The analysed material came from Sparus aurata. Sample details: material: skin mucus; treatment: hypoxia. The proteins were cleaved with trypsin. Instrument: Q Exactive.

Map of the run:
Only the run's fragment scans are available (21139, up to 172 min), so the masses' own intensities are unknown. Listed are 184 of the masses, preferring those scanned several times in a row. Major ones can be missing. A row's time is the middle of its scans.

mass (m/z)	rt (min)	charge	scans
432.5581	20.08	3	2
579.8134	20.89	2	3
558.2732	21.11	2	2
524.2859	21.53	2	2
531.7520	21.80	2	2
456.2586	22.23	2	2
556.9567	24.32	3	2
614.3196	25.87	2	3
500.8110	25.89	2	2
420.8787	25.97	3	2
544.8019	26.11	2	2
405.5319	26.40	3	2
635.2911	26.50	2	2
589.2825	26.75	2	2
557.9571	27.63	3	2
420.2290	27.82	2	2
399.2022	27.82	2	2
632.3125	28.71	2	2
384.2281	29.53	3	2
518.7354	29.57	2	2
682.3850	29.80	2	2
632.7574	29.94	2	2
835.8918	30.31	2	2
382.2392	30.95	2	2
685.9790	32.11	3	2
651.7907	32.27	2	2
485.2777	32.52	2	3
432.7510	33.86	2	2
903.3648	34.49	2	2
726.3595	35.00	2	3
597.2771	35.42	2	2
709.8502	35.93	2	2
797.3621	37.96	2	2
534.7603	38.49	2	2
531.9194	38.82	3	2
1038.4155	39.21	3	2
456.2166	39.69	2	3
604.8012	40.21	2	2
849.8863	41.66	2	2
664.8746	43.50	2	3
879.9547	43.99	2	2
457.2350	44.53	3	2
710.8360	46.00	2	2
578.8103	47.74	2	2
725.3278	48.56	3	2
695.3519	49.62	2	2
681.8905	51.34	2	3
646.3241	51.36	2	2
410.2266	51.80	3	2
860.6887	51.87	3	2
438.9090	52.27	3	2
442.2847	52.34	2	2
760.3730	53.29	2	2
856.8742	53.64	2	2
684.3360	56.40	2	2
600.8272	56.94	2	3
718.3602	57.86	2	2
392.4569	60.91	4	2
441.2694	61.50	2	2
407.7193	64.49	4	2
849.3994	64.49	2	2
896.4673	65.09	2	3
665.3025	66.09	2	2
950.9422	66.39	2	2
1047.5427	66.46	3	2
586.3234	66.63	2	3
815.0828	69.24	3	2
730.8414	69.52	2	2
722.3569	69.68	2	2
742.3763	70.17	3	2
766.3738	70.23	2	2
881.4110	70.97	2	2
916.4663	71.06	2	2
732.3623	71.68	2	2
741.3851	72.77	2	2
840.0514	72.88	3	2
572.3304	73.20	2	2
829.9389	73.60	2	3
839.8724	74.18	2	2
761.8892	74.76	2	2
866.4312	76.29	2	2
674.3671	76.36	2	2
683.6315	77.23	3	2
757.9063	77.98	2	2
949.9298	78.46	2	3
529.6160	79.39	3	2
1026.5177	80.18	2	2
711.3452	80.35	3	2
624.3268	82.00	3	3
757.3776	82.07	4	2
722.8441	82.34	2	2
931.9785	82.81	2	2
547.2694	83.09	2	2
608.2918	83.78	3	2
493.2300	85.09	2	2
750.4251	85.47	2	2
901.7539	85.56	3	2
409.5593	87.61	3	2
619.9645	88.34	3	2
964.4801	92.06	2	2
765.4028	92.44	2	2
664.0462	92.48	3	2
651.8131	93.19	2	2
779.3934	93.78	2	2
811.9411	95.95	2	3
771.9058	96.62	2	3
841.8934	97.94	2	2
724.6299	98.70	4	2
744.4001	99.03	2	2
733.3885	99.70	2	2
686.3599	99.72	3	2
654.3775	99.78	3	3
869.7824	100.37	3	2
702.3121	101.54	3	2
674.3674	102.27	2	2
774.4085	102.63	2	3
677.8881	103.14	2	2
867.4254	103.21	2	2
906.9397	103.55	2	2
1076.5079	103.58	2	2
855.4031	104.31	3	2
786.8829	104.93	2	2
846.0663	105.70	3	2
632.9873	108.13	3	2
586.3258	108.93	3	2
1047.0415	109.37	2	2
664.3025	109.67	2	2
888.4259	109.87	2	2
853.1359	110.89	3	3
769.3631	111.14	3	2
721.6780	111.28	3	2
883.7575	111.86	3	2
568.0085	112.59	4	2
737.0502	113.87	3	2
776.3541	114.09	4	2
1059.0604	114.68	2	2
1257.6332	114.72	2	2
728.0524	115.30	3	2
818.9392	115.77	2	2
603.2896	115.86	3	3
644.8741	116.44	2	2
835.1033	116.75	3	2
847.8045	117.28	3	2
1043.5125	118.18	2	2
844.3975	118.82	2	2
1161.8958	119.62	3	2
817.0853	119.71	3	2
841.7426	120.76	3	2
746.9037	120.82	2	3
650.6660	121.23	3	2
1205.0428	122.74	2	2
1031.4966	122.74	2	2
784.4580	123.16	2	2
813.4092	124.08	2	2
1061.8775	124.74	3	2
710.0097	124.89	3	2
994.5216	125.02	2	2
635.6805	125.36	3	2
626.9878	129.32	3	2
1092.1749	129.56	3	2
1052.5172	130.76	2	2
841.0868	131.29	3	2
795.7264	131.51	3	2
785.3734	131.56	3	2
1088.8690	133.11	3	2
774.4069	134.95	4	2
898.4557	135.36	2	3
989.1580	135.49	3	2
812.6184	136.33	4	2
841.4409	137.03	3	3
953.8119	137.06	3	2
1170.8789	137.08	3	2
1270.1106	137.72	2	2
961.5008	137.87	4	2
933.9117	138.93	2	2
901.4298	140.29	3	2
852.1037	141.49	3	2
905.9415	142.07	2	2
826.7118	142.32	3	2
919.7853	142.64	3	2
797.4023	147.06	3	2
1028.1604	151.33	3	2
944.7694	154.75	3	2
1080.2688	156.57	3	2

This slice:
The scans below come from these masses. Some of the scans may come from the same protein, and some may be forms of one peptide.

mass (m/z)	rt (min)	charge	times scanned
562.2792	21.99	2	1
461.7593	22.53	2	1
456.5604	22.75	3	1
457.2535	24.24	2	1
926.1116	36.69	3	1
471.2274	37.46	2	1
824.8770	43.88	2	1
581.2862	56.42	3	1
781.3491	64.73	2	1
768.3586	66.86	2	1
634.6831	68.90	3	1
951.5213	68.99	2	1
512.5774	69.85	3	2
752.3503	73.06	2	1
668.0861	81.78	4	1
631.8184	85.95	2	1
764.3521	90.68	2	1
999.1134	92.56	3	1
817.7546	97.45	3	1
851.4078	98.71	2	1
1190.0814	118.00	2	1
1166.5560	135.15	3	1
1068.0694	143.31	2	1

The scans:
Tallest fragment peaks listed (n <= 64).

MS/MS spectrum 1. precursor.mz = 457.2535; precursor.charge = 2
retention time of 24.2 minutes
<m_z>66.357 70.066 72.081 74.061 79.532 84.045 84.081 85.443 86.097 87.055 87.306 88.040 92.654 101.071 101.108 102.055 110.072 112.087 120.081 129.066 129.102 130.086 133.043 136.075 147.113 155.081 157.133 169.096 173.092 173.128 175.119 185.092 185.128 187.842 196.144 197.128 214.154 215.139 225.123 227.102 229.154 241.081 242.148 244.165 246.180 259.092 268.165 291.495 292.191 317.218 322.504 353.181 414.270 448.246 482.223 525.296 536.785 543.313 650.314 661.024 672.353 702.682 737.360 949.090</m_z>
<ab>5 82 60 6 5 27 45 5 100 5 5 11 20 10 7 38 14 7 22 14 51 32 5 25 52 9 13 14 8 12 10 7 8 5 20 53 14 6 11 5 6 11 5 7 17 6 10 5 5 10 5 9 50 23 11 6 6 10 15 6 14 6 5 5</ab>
Possible peptides:
  QLEEPAVK - 99%
Ion assignments: [(70.066, "imm. P"), (72.081, "imm. V"), (84.045, "imm. E-H2O"), (84.081, "imm. K-NH3"), (86.097, "imm. L/I"), (101.071, "a1"), (101.108, "imm. K"), (102.055, "imm. E"), (129.102, "y1-H2O"), (130.086, "y1-NH3"), (147.113, "y1"), (169.096, "PA internal"), (214.154, "a2"), (225.123, "b2-NH3"), (227.102, "EP internal"), (229.154, "y2-NH3"), (241.081, "EE-H2O internal"), (242.148, "b2"), (246.180, "y2"), (259.092, "EE internal"), (268.165, "PAV internal"), (317.218, "y3"), (353.181, "b3-H2O"), (414.270, "y4"), (448.246, "prec-H2O 2+"), (482.223, "b4-H2O"), (543.313, "y5"), (650.314, "b6-H2O"), (672.353, "y6")]

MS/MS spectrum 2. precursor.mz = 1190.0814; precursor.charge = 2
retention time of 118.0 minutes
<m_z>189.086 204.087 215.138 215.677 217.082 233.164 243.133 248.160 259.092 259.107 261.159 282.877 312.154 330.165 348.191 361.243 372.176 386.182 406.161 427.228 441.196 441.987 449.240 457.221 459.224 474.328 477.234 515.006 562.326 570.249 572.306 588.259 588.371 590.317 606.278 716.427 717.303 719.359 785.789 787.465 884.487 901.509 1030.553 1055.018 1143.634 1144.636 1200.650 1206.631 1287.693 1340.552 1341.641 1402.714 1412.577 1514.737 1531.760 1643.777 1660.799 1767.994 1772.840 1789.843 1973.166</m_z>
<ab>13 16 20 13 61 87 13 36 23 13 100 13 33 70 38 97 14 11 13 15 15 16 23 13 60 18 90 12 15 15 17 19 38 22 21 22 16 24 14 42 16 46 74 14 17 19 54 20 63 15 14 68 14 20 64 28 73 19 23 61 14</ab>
Possible peptides:
  FISEIEEEDSGLENAQNILTK - 99%
Ion assignments: [(189.086, "SE-CO internal"), (215.138, "LT internal"), (217.082, "SE internal"), (233.164, "a2"), (243.133, "EI internal"), (248.160, "y2"), (259.092, "EE internal"), (261.159, "b2"), (312.154, "ISE-H2O internal"), (330.165, "ISE internal"), (348.191, "b3"), (361.243, "y3"), (372.176, "EIE internal"), (427.228, "AQNI internal"), (449.240, "a4"), (459.224, "b4-H2O"), (474.328, "y4"), (477.234, "b4"), (562.326, "a5"), (572.306, "b5-H2O"), (588.371, "y5"), (590.317, "b5"), (716.427, "y6"), (719.359, "b6"), (787.465, "y7"), (884.487, "y8-NH3"), (901.509, "y8"), (1030.553, "y9"), (1143.634, "y10"), (1144.636, "y10 M+1"), (1200.650, "y11"), (1287.693, "y12"), (1402.714, "y13"), (1514.737, "y14-NH3"), (1531.760, "y14"), (1643.777, "y15-NH3"), (1660.799, "y15"), (1789.843, "y16")]

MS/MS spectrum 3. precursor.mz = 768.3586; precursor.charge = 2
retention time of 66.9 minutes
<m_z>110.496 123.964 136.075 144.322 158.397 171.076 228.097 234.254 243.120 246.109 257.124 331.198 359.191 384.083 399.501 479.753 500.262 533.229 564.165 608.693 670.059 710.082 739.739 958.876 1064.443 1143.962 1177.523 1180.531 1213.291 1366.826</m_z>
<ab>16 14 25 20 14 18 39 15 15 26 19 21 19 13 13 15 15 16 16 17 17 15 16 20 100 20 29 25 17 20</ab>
Possible peptides:
  STGILPSDC(cam)SQGWK - 60%
Ion assignments: [(171.076, "b2-H2O"), (228.097, "b3-H2O"), (246.109, "b3"), (331.198, "a4"), (359.191, "b4"), (500.262, "y4-H2O"), (1064.443, "y9"), (1177.523, "y10")]

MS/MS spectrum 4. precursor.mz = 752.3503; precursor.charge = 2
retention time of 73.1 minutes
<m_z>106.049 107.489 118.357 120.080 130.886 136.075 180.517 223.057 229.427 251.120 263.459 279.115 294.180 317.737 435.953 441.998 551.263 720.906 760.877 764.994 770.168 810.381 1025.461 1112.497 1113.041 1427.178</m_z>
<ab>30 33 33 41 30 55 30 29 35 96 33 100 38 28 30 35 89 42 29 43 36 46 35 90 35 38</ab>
Possible peptides:
  MFISSQTSAPC(cam)FK - 99%
Ion assignments: [(120.080, "imm. F"), (251.120, "a2"), (279.115, "b2"), (294.180, "y2"), (551.263, "y4"), (810.381, "y7"), (1025.461, "y9"), (1112.497, "y10")]

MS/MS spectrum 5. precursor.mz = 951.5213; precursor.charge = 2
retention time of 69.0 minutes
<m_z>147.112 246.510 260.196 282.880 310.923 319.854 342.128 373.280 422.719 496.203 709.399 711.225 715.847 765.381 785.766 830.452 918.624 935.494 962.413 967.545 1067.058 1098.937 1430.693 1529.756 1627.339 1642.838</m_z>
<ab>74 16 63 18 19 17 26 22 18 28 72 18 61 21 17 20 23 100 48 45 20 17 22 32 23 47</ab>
Possible peptides:
  LENRPVPEPGPDEVLLK - 90%
Ion assignments: [(147.112, "y1"), (260.196, "y2"), (342.128, "PDE internal"), (373.280, "y3"), (496.203, "PGPDE internal"), (709.399, "b6"), (715.847, "b13 2+"), (765.381, "b14 2+"), (830.452, "y15 2+"), (935.494, "b8"), (967.545, "y9"), (1430.693, "b13"), (1529.756, "b14"), (1642.838, "b15")]

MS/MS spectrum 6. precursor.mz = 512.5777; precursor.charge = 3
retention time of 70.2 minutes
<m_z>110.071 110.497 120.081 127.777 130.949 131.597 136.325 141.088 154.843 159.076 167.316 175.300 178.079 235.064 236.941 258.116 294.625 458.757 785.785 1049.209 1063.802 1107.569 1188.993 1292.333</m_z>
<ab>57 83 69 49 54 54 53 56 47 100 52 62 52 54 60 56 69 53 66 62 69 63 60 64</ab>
Possible peptides: no peptide assigned

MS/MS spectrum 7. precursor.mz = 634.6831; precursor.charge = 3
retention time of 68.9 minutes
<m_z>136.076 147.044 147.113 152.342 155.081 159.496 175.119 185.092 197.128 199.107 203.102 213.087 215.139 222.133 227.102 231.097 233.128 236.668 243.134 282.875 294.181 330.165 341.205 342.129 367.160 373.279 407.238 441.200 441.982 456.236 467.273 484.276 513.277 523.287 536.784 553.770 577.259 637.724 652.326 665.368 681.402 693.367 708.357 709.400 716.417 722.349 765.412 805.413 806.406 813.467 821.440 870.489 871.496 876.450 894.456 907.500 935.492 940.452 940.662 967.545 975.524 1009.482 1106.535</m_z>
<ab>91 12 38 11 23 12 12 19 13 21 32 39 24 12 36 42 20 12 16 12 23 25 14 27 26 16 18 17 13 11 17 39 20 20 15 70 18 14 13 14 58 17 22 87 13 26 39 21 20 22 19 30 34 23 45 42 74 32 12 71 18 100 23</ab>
The same neutral mass as scan 5, at another charge and at about the same time. The peaks in common include scan 5's b6, b8, y1, y3 and y9.
Possible peptides:
  LENRPVPEPGPDEVLLK - 99%
Ion assignments: [(147.113, "y1"), (215.139, "a2"), (243.134, "b2"), (342.129, "PDE internal"), (367.160, "PGPD internal"), (373.279, "y3"), (407.238, "y7 2+"), (441.200, "PDEV internal"), (467.273, "NRPV internal"), (484.276, "y9 2+"), (513.277, "b4"), (681.402, "a6"), (709.400, "b6"), (716.417, "y6"), (813.467, "y7"), (821.440, "y15-H2O 2+"), (870.489, "y8"), (907.500, "a8"), (935.492, "b8"), (967.545, "y9")]
Further peaks fit a co-eluting peptide: YPDELEQTFK/2 at m/z 635.30, with y2 294.181, y4 523.287, y5 652.326, y6 765.412, y7 894.456, y8 1009.482, y9 1106.535

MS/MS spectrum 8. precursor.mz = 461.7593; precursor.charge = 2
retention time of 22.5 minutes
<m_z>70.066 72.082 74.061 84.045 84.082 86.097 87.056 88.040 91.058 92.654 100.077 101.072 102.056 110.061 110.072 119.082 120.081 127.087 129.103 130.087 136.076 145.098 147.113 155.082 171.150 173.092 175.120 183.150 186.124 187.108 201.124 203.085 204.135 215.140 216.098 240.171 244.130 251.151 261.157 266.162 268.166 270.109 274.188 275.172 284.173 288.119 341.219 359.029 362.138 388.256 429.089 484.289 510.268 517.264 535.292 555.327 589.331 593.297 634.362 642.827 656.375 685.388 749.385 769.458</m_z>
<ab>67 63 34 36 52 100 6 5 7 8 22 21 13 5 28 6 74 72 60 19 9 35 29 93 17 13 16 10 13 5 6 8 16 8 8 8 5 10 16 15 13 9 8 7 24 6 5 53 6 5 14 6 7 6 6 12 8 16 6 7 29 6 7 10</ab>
Possible peptides: not identified

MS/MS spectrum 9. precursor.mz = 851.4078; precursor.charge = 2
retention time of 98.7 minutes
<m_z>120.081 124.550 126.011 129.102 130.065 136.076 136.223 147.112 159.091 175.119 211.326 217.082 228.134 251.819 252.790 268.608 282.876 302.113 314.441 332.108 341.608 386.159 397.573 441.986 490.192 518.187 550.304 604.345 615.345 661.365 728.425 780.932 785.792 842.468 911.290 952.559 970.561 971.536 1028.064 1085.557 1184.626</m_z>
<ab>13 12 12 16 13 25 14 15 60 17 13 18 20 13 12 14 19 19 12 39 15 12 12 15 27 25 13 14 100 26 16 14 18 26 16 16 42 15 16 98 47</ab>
Possible peptides:
  SEDWVDQNLPLTER - 99%
Ion assignments: [(159.091, "imm. W"), (175.119, "y1"), (217.082, "b2"), (228.134, "NL internal"), (302.113, "DW internal"), (332.108, "b3"), (490.192, "a4"), (518.187, "b4"), (615.345, "y5"), (728.425, "y6"), (842.468, "y7"), (1085.557, "y9"), (1184.626, "y10")]

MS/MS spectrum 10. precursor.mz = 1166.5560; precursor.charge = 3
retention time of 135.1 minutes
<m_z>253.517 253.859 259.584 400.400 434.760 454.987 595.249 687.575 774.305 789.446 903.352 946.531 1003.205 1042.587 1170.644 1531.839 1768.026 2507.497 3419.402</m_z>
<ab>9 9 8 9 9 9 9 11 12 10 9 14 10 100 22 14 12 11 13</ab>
Possible peptides:
  GGGEVDC(cam)VEYDNNTGTGQITFLQPGVTESLALR - 60%
Ion assignments: [(774.305, "b8"), (789.446, "y7"), (903.352, "b9"), (1042.587, "y10"), (1170.644, "y11"), (1531.839, "y14")]

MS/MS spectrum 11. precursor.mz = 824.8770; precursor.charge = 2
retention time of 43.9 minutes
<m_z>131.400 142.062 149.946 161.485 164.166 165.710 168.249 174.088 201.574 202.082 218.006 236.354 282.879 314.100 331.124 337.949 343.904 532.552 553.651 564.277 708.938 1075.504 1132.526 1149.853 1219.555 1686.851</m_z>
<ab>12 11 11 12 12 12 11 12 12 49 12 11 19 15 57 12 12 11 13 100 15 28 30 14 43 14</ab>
Possible peptides:
  NSEVSGPVEADPEYR - 90%
Ion assignments: [(174.088, "a2"), (202.082, "b2"), (314.100, "b3-NH3"), (331.124, "b3"), (564.277, "y4"), (1075.504, "y9"), (1132.526, "y10"), (1219.555, "y11")]

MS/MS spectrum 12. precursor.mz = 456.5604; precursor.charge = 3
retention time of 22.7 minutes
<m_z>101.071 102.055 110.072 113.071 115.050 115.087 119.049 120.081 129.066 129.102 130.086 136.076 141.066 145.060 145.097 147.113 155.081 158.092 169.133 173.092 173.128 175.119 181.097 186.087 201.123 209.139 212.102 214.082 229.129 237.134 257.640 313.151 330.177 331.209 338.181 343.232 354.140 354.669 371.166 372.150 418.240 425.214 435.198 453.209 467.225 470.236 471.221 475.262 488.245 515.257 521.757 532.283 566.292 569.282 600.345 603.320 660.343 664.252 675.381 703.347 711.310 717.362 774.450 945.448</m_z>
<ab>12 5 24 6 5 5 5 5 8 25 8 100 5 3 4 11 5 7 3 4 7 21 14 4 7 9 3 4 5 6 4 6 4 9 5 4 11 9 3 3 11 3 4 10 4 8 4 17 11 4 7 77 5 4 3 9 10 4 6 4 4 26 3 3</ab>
Possible peptides:
  R(cit)SGSVYGGAGGSGVR - 90%
Ion assignments: [(101.071, "GA-CO internal"), (115.050, "GG internal"), (129.066, "GA internal"), (136.076, "imm. Y"), (145.060, "SG internal"), (158.092, "y1-NH3"), (175.119, "y1"), (186.087, "b4-H2O 2+"), (229.129, "y5-H2O 2+"), (257.640, "y6-H2O 2+"), (331.209, "y3"), (354.669, "b7 2+"), (371.166, "b4-H2O"), (372.150, "b4-NH3"), (418.240, "y4"), (470.236, "b5-H2O"), (471.221, "b5-NH3"), (475.262, "y5"), (488.245, "b5"), (515.257, "y6-NH3"), (532.283, "y6"), (603.320, "y7"), (660.343, "y8"), (717.362, "y9")]

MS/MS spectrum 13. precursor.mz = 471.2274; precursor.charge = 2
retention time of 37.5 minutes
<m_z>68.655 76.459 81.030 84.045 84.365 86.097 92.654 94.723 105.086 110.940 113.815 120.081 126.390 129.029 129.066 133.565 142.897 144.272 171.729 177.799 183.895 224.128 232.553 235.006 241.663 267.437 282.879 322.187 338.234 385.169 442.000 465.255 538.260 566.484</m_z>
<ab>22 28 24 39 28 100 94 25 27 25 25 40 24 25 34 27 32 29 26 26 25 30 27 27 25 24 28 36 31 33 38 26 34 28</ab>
Possible peptides:
  QQFSEFR - 90%
Ion assignments: [(84.045, "imm. E-H2O"), (120.081, "imm. F"), (322.187, "y2"), (538.260, "y4")]

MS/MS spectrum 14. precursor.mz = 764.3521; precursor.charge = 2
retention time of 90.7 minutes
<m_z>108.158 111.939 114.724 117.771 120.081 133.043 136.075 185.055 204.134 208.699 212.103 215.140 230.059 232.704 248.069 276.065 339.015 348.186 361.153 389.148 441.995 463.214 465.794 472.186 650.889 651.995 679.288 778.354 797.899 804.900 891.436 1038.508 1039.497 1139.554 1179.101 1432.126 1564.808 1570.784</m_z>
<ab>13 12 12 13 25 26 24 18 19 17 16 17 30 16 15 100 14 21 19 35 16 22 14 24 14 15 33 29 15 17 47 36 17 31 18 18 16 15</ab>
Possible peptides:
  C(cam)DITFLVSEDGSGK - 99%
Ion assignments: [(120.081, "imm. F"), (133.043, "a1"), (204.134, "y2"), (215.140, "IT internal"), (248.069, "a2"), (276.065, "b2"), (348.186, "y4"), (361.153, "a3"), (389.148, "b3"), (463.214, "y5"), (472.186, "b4-H2O"), (679.288, "y7"), (778.354, "y8"), (891.436, "y9"), (1038.508, "y10"), (1139.554, "y11")]

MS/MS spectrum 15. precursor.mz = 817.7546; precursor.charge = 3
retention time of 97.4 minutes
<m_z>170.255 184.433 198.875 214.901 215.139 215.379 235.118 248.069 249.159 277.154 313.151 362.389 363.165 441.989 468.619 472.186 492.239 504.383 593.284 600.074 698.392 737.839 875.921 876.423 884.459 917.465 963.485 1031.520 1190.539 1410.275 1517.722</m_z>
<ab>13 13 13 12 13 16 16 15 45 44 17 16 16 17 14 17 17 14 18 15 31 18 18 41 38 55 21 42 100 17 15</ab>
Possible peptides:
  YLLTPLPHELDQNPNITESTR - 90%
Ion assignments: [(249.159, "a2"), (277.154, "b2"), (492.239, "y4"), (593.284, "y5"), (875.921, "y15 2+"), (917.465, "y8"), (1031.520, "y9")]

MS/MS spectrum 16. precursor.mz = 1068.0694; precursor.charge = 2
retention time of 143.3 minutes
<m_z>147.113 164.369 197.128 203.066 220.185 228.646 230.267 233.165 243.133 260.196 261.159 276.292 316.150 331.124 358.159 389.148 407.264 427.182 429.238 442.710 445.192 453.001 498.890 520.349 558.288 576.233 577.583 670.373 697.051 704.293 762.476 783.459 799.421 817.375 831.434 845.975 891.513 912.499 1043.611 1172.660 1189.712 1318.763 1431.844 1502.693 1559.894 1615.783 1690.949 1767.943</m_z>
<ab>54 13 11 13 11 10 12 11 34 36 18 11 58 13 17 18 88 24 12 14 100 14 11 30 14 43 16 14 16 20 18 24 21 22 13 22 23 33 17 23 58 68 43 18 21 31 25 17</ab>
Possible peptides:
  SDLEMQIEGLKEELIFLK - 99%
Ion assignments: [(147.113, "y1"), (203.066, "b2"), (233.165, "IF-CO internal"), (243.133, "LE internal"), (260.196, "y2"), (261.159, "IF internal"), (316.150, "b3"), (358.159, "DLE internal"), (389.148, "EMQ internal"), (407.264, "y3"), (427.182, "b4-H2O"), (445.192, "b4"), (520.349, "y4"), (576.233, "b5"), (704.293, "b6"), (762.476, "y6"), (817.375, "b7"), (845.975, "y14 2+"), (891.513, "y7"), (1189.712, "y10"), (1318.763, "y11"), (1431.844, "y12"), (1502.693, "b13"), (1559.894, "y13"), (1615.783, "b14"), (1690.949, "y14")]

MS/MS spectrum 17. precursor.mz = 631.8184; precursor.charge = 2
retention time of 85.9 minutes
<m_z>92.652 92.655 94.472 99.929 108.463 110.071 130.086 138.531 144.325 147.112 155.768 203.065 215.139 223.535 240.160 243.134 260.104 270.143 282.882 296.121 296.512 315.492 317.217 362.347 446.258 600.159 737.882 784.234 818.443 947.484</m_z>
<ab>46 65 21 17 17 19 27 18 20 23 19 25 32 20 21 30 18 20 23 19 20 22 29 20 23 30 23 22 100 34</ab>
Against scan 16, this peptide measures about 872.50 Da lighter. Shared peaks include that scan's b2 and y1. Shifted by that mass: that scan's y10 to 317.217 (y3 here), y11 to 446.258 (y4 here), y14 to 818.443 (y7 here).
Possible peptides:
  SDLEMQIEGLK - 99%
Ion assignments: [(130.086, "y1-NH3"), (147.112, "y1"), (203.065, "b2"), (317.217, "y3"), (446.258, "y4"), (818.443, "y7"), (947.484, "y8")]

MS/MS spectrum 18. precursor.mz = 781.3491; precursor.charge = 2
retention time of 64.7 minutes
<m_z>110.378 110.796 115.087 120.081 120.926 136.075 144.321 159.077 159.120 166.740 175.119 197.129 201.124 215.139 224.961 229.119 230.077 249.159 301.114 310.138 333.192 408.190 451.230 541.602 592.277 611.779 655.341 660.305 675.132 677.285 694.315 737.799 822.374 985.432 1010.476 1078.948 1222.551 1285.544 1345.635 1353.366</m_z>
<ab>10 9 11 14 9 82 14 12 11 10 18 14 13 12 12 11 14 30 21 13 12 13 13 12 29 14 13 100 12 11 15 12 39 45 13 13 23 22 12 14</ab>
Possible peptides:
  YLDNAYQQDEFR - 99%
Ion assignments: [(120.081, "imm. F"), (136.075, "imm. Y"), (175.119, "y1"), (249.159, "a2"), (301.114, "DNA internal"), (451.230, "y3"), (677.285, "y5-NH3"), (694.315, "y5"), (822.374, "y6"), (985.432, "y7"), (1285.544, "y10")]

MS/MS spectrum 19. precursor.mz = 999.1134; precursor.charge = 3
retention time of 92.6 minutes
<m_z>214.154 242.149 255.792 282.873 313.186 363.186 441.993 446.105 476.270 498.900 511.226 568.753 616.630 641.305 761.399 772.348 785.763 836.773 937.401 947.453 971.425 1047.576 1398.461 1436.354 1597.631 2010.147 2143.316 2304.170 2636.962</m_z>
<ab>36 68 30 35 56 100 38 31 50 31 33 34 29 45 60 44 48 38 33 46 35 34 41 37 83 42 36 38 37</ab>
Possible peptides:
  QLAPGMVQQMQSVC(cam)TDC(cam)NGEGEVISEK - 90%
Ion assignments: [(214.154, "a2"), (242.149, "b2"), (313.186, "b3"), (363.186, "y3"), (476.270, "y4"), (641.305, "PGMVQQ internal"), (761.399, "y7"), (1597.631, "y14")]

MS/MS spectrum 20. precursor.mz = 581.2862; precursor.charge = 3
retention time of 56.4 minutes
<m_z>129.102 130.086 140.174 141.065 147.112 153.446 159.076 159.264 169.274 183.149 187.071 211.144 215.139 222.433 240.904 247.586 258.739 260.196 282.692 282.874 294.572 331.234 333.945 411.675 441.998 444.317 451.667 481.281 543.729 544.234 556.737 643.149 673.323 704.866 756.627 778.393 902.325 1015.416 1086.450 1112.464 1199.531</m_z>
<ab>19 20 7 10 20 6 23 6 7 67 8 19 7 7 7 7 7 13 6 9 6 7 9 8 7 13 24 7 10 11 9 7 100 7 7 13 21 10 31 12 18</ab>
Possible peptides:
  DAPLPC(cam)DREEDIAIK - 90%
Ion assignments: [(129.102, "y1-H2O"), (130.086, "y1-NH3"), (147.112, "y1"), (159.076, "a2"), (187.071, "b2"), (260.196, "y2"), (331.234, "y3"), (444.317, "y4"), (673.323, "y11 2+"), (778.393, "y13 2+")]

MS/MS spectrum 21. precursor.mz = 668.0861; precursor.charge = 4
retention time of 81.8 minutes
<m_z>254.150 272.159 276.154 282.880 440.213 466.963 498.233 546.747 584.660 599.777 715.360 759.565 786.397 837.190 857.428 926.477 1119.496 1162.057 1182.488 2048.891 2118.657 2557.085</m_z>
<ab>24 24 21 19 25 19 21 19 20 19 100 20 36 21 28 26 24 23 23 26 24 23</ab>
Possible peptides:
  IASPKVC(cam)GYVHAEAKDLDNVPEEK - 60%
Ion assignments: [(254.150, "b3-H2O"), (272.159, "b3"), (276.154, "y2"), (440.213, "NVPE internal"), (715.360, "y6")]

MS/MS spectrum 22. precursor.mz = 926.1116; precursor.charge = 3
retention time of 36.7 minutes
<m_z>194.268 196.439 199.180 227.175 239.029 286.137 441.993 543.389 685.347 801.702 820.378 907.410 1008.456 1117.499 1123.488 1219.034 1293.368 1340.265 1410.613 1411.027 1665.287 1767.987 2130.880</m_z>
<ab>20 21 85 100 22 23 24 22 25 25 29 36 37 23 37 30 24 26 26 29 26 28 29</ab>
Possible peptides:
  IIIGDAAEKPGSSQSGAADTSGGGSAADASK - 60%
Ion assignments: [(199.180, "a2"), (227.175, "b2"), (286.137, "IGD internal"), (820.378, "y10"), (907.410, "y11"), (1008.456, "y12"), (1123.488, "y13"), (1219.034, "y28 2+")]

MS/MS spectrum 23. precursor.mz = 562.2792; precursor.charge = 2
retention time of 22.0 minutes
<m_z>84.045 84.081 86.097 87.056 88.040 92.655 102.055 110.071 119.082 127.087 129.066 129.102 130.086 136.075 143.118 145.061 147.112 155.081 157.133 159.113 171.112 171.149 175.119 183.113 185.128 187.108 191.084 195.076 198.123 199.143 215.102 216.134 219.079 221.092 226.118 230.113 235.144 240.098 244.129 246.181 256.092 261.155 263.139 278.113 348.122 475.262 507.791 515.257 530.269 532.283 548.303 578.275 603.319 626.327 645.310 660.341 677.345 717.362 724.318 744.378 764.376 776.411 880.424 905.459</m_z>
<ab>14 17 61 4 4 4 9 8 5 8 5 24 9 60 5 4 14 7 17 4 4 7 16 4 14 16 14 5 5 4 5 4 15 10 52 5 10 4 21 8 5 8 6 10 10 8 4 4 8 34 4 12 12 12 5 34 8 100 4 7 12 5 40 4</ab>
Against scan 12, the neutral mass is about 244.12 Da lighter. Shared peaks include that scan's y1, y5, y6, y7, y8 and y9. Shifted by that mass: that scan's b5 to 244.129 (b3 here).
Possible peptides:
  GSVYGGAGGSGVR - 99%
Ion assignments: [(129.066, "GA internal"), (136.075, "imm. Y"), (145.061, "b2"), (159.113, "SV-CO internal"), (175.119, "y1"), (187.108, "SV internal"), (216.134, "a3"), (221.092, "YG internal"), (226.118, "b3-H2O"), (235.144, "VY-CO internal"), (244.129, "b3"), (263.139, "VY internal"), (278.113, "YGG internal"), (475.262, "y5"), (515.257, "y6-NH3"), (532.283, "y6"), (603.319, "y7"), (660.341, "y8"), (717.362, "y9"), (880.424, "y10")]

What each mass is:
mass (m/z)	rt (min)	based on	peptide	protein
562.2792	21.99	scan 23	GSVYGGAGGSGVR	Keratin, type I cytoskeletal 13-like (A0A671WEC4) (or a close relative)
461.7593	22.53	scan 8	unknown	-
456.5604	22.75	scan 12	R(cit)SGSVYGGAGGSGVR	Keratin, type I cytoskeletal 13-like (A0A671WEC4) (or a close relative)
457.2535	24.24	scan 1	QLEEPAVK	Mx3
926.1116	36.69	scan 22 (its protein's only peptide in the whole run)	IIIGDAAEKPGSSQSGAADTSGGGSAADASK (uncertain)	RBM17, if the peptide is right (rests on one peptide)
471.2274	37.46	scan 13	QQFSEFR	CALU
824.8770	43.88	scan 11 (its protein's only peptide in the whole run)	NSEVSGPVEADPEYR	PRPF31 (rests on one peptide)
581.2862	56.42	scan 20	DAPLPC(cam)DREEDIAIK	Alpha-2-macroglobulin bait region domain-containing protein (A0A671UBV1)
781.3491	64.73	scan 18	YLDNAYQQDEFR	CLIC3
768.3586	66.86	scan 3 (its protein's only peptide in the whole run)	STGILPSDC(cam)SQGWK (uncertain)	dnase2, if the peptide is right (rests on one peptide)
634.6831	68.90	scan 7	LENRPVPEPGPDEVLLK	SORD
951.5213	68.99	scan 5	LENRPVPEPGPDEVLLK	SORD
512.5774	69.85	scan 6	unknown	-
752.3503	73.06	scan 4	MFISSQTSAPC(cam)FK	PSMG2
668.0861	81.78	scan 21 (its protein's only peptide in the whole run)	IASPKVC(cam)GYVHAEAKDLDNVPEEK (uncertain)	ADAM17, if the peptide is right (rests on one peptide)
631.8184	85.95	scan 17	SDLEMQIEGLK	Keratin, type I cytoskeletal 13-like (A0A671WEC4) (or a close relative)
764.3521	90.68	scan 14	C(cam)DITFLVSEDGSGK	Phosphotransferase (A0A671VAV2)
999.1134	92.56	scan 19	QLAPGMVQQMQSVC(cam)TDC(cam)NGEGEVISEK	DNAJA2
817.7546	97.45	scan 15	YLLTPLPHELDQNPNITESTR	CLIC3
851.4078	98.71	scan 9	SEDWVDQNLPLTER	plin3
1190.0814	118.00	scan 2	FISEIEEEDSGLENAQNILTK	Phosphotransferase (A0A671VAV2)
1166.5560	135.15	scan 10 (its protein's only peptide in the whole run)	GGGEVDC(cam)VEYDNNTGTGQITFLQPGVTESLALR (uncertain)	nmi, if the peptide is right (rests on one peptide)
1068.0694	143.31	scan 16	SDLEMQIEGLKEELIFLK	Keratin, type I cytoskeletal 13-like (A0A671WEC4) (or a close relative)

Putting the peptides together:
- Scans 2 and 14: 2 peptides of Phosphotransferase (LOC115594786, A0A671VAV2). These scans cover residues 306-326 and 404-417 of its 455 residues.
- Scans 12, 16, 17 and 23: 4 peptides of Keratin, type I cytoskeletal 13-like (LOC115575999, A0A671WEC4). These scans cover residues 22-36 and 217-234 of its 461 residues.
- Scans 15 and 18: 2 peptides of Chloride intracellular channel protein 2 (CLIC3, A0A671W8S0). These scans cover residues 142-162 and 206-217 of its 243 residues.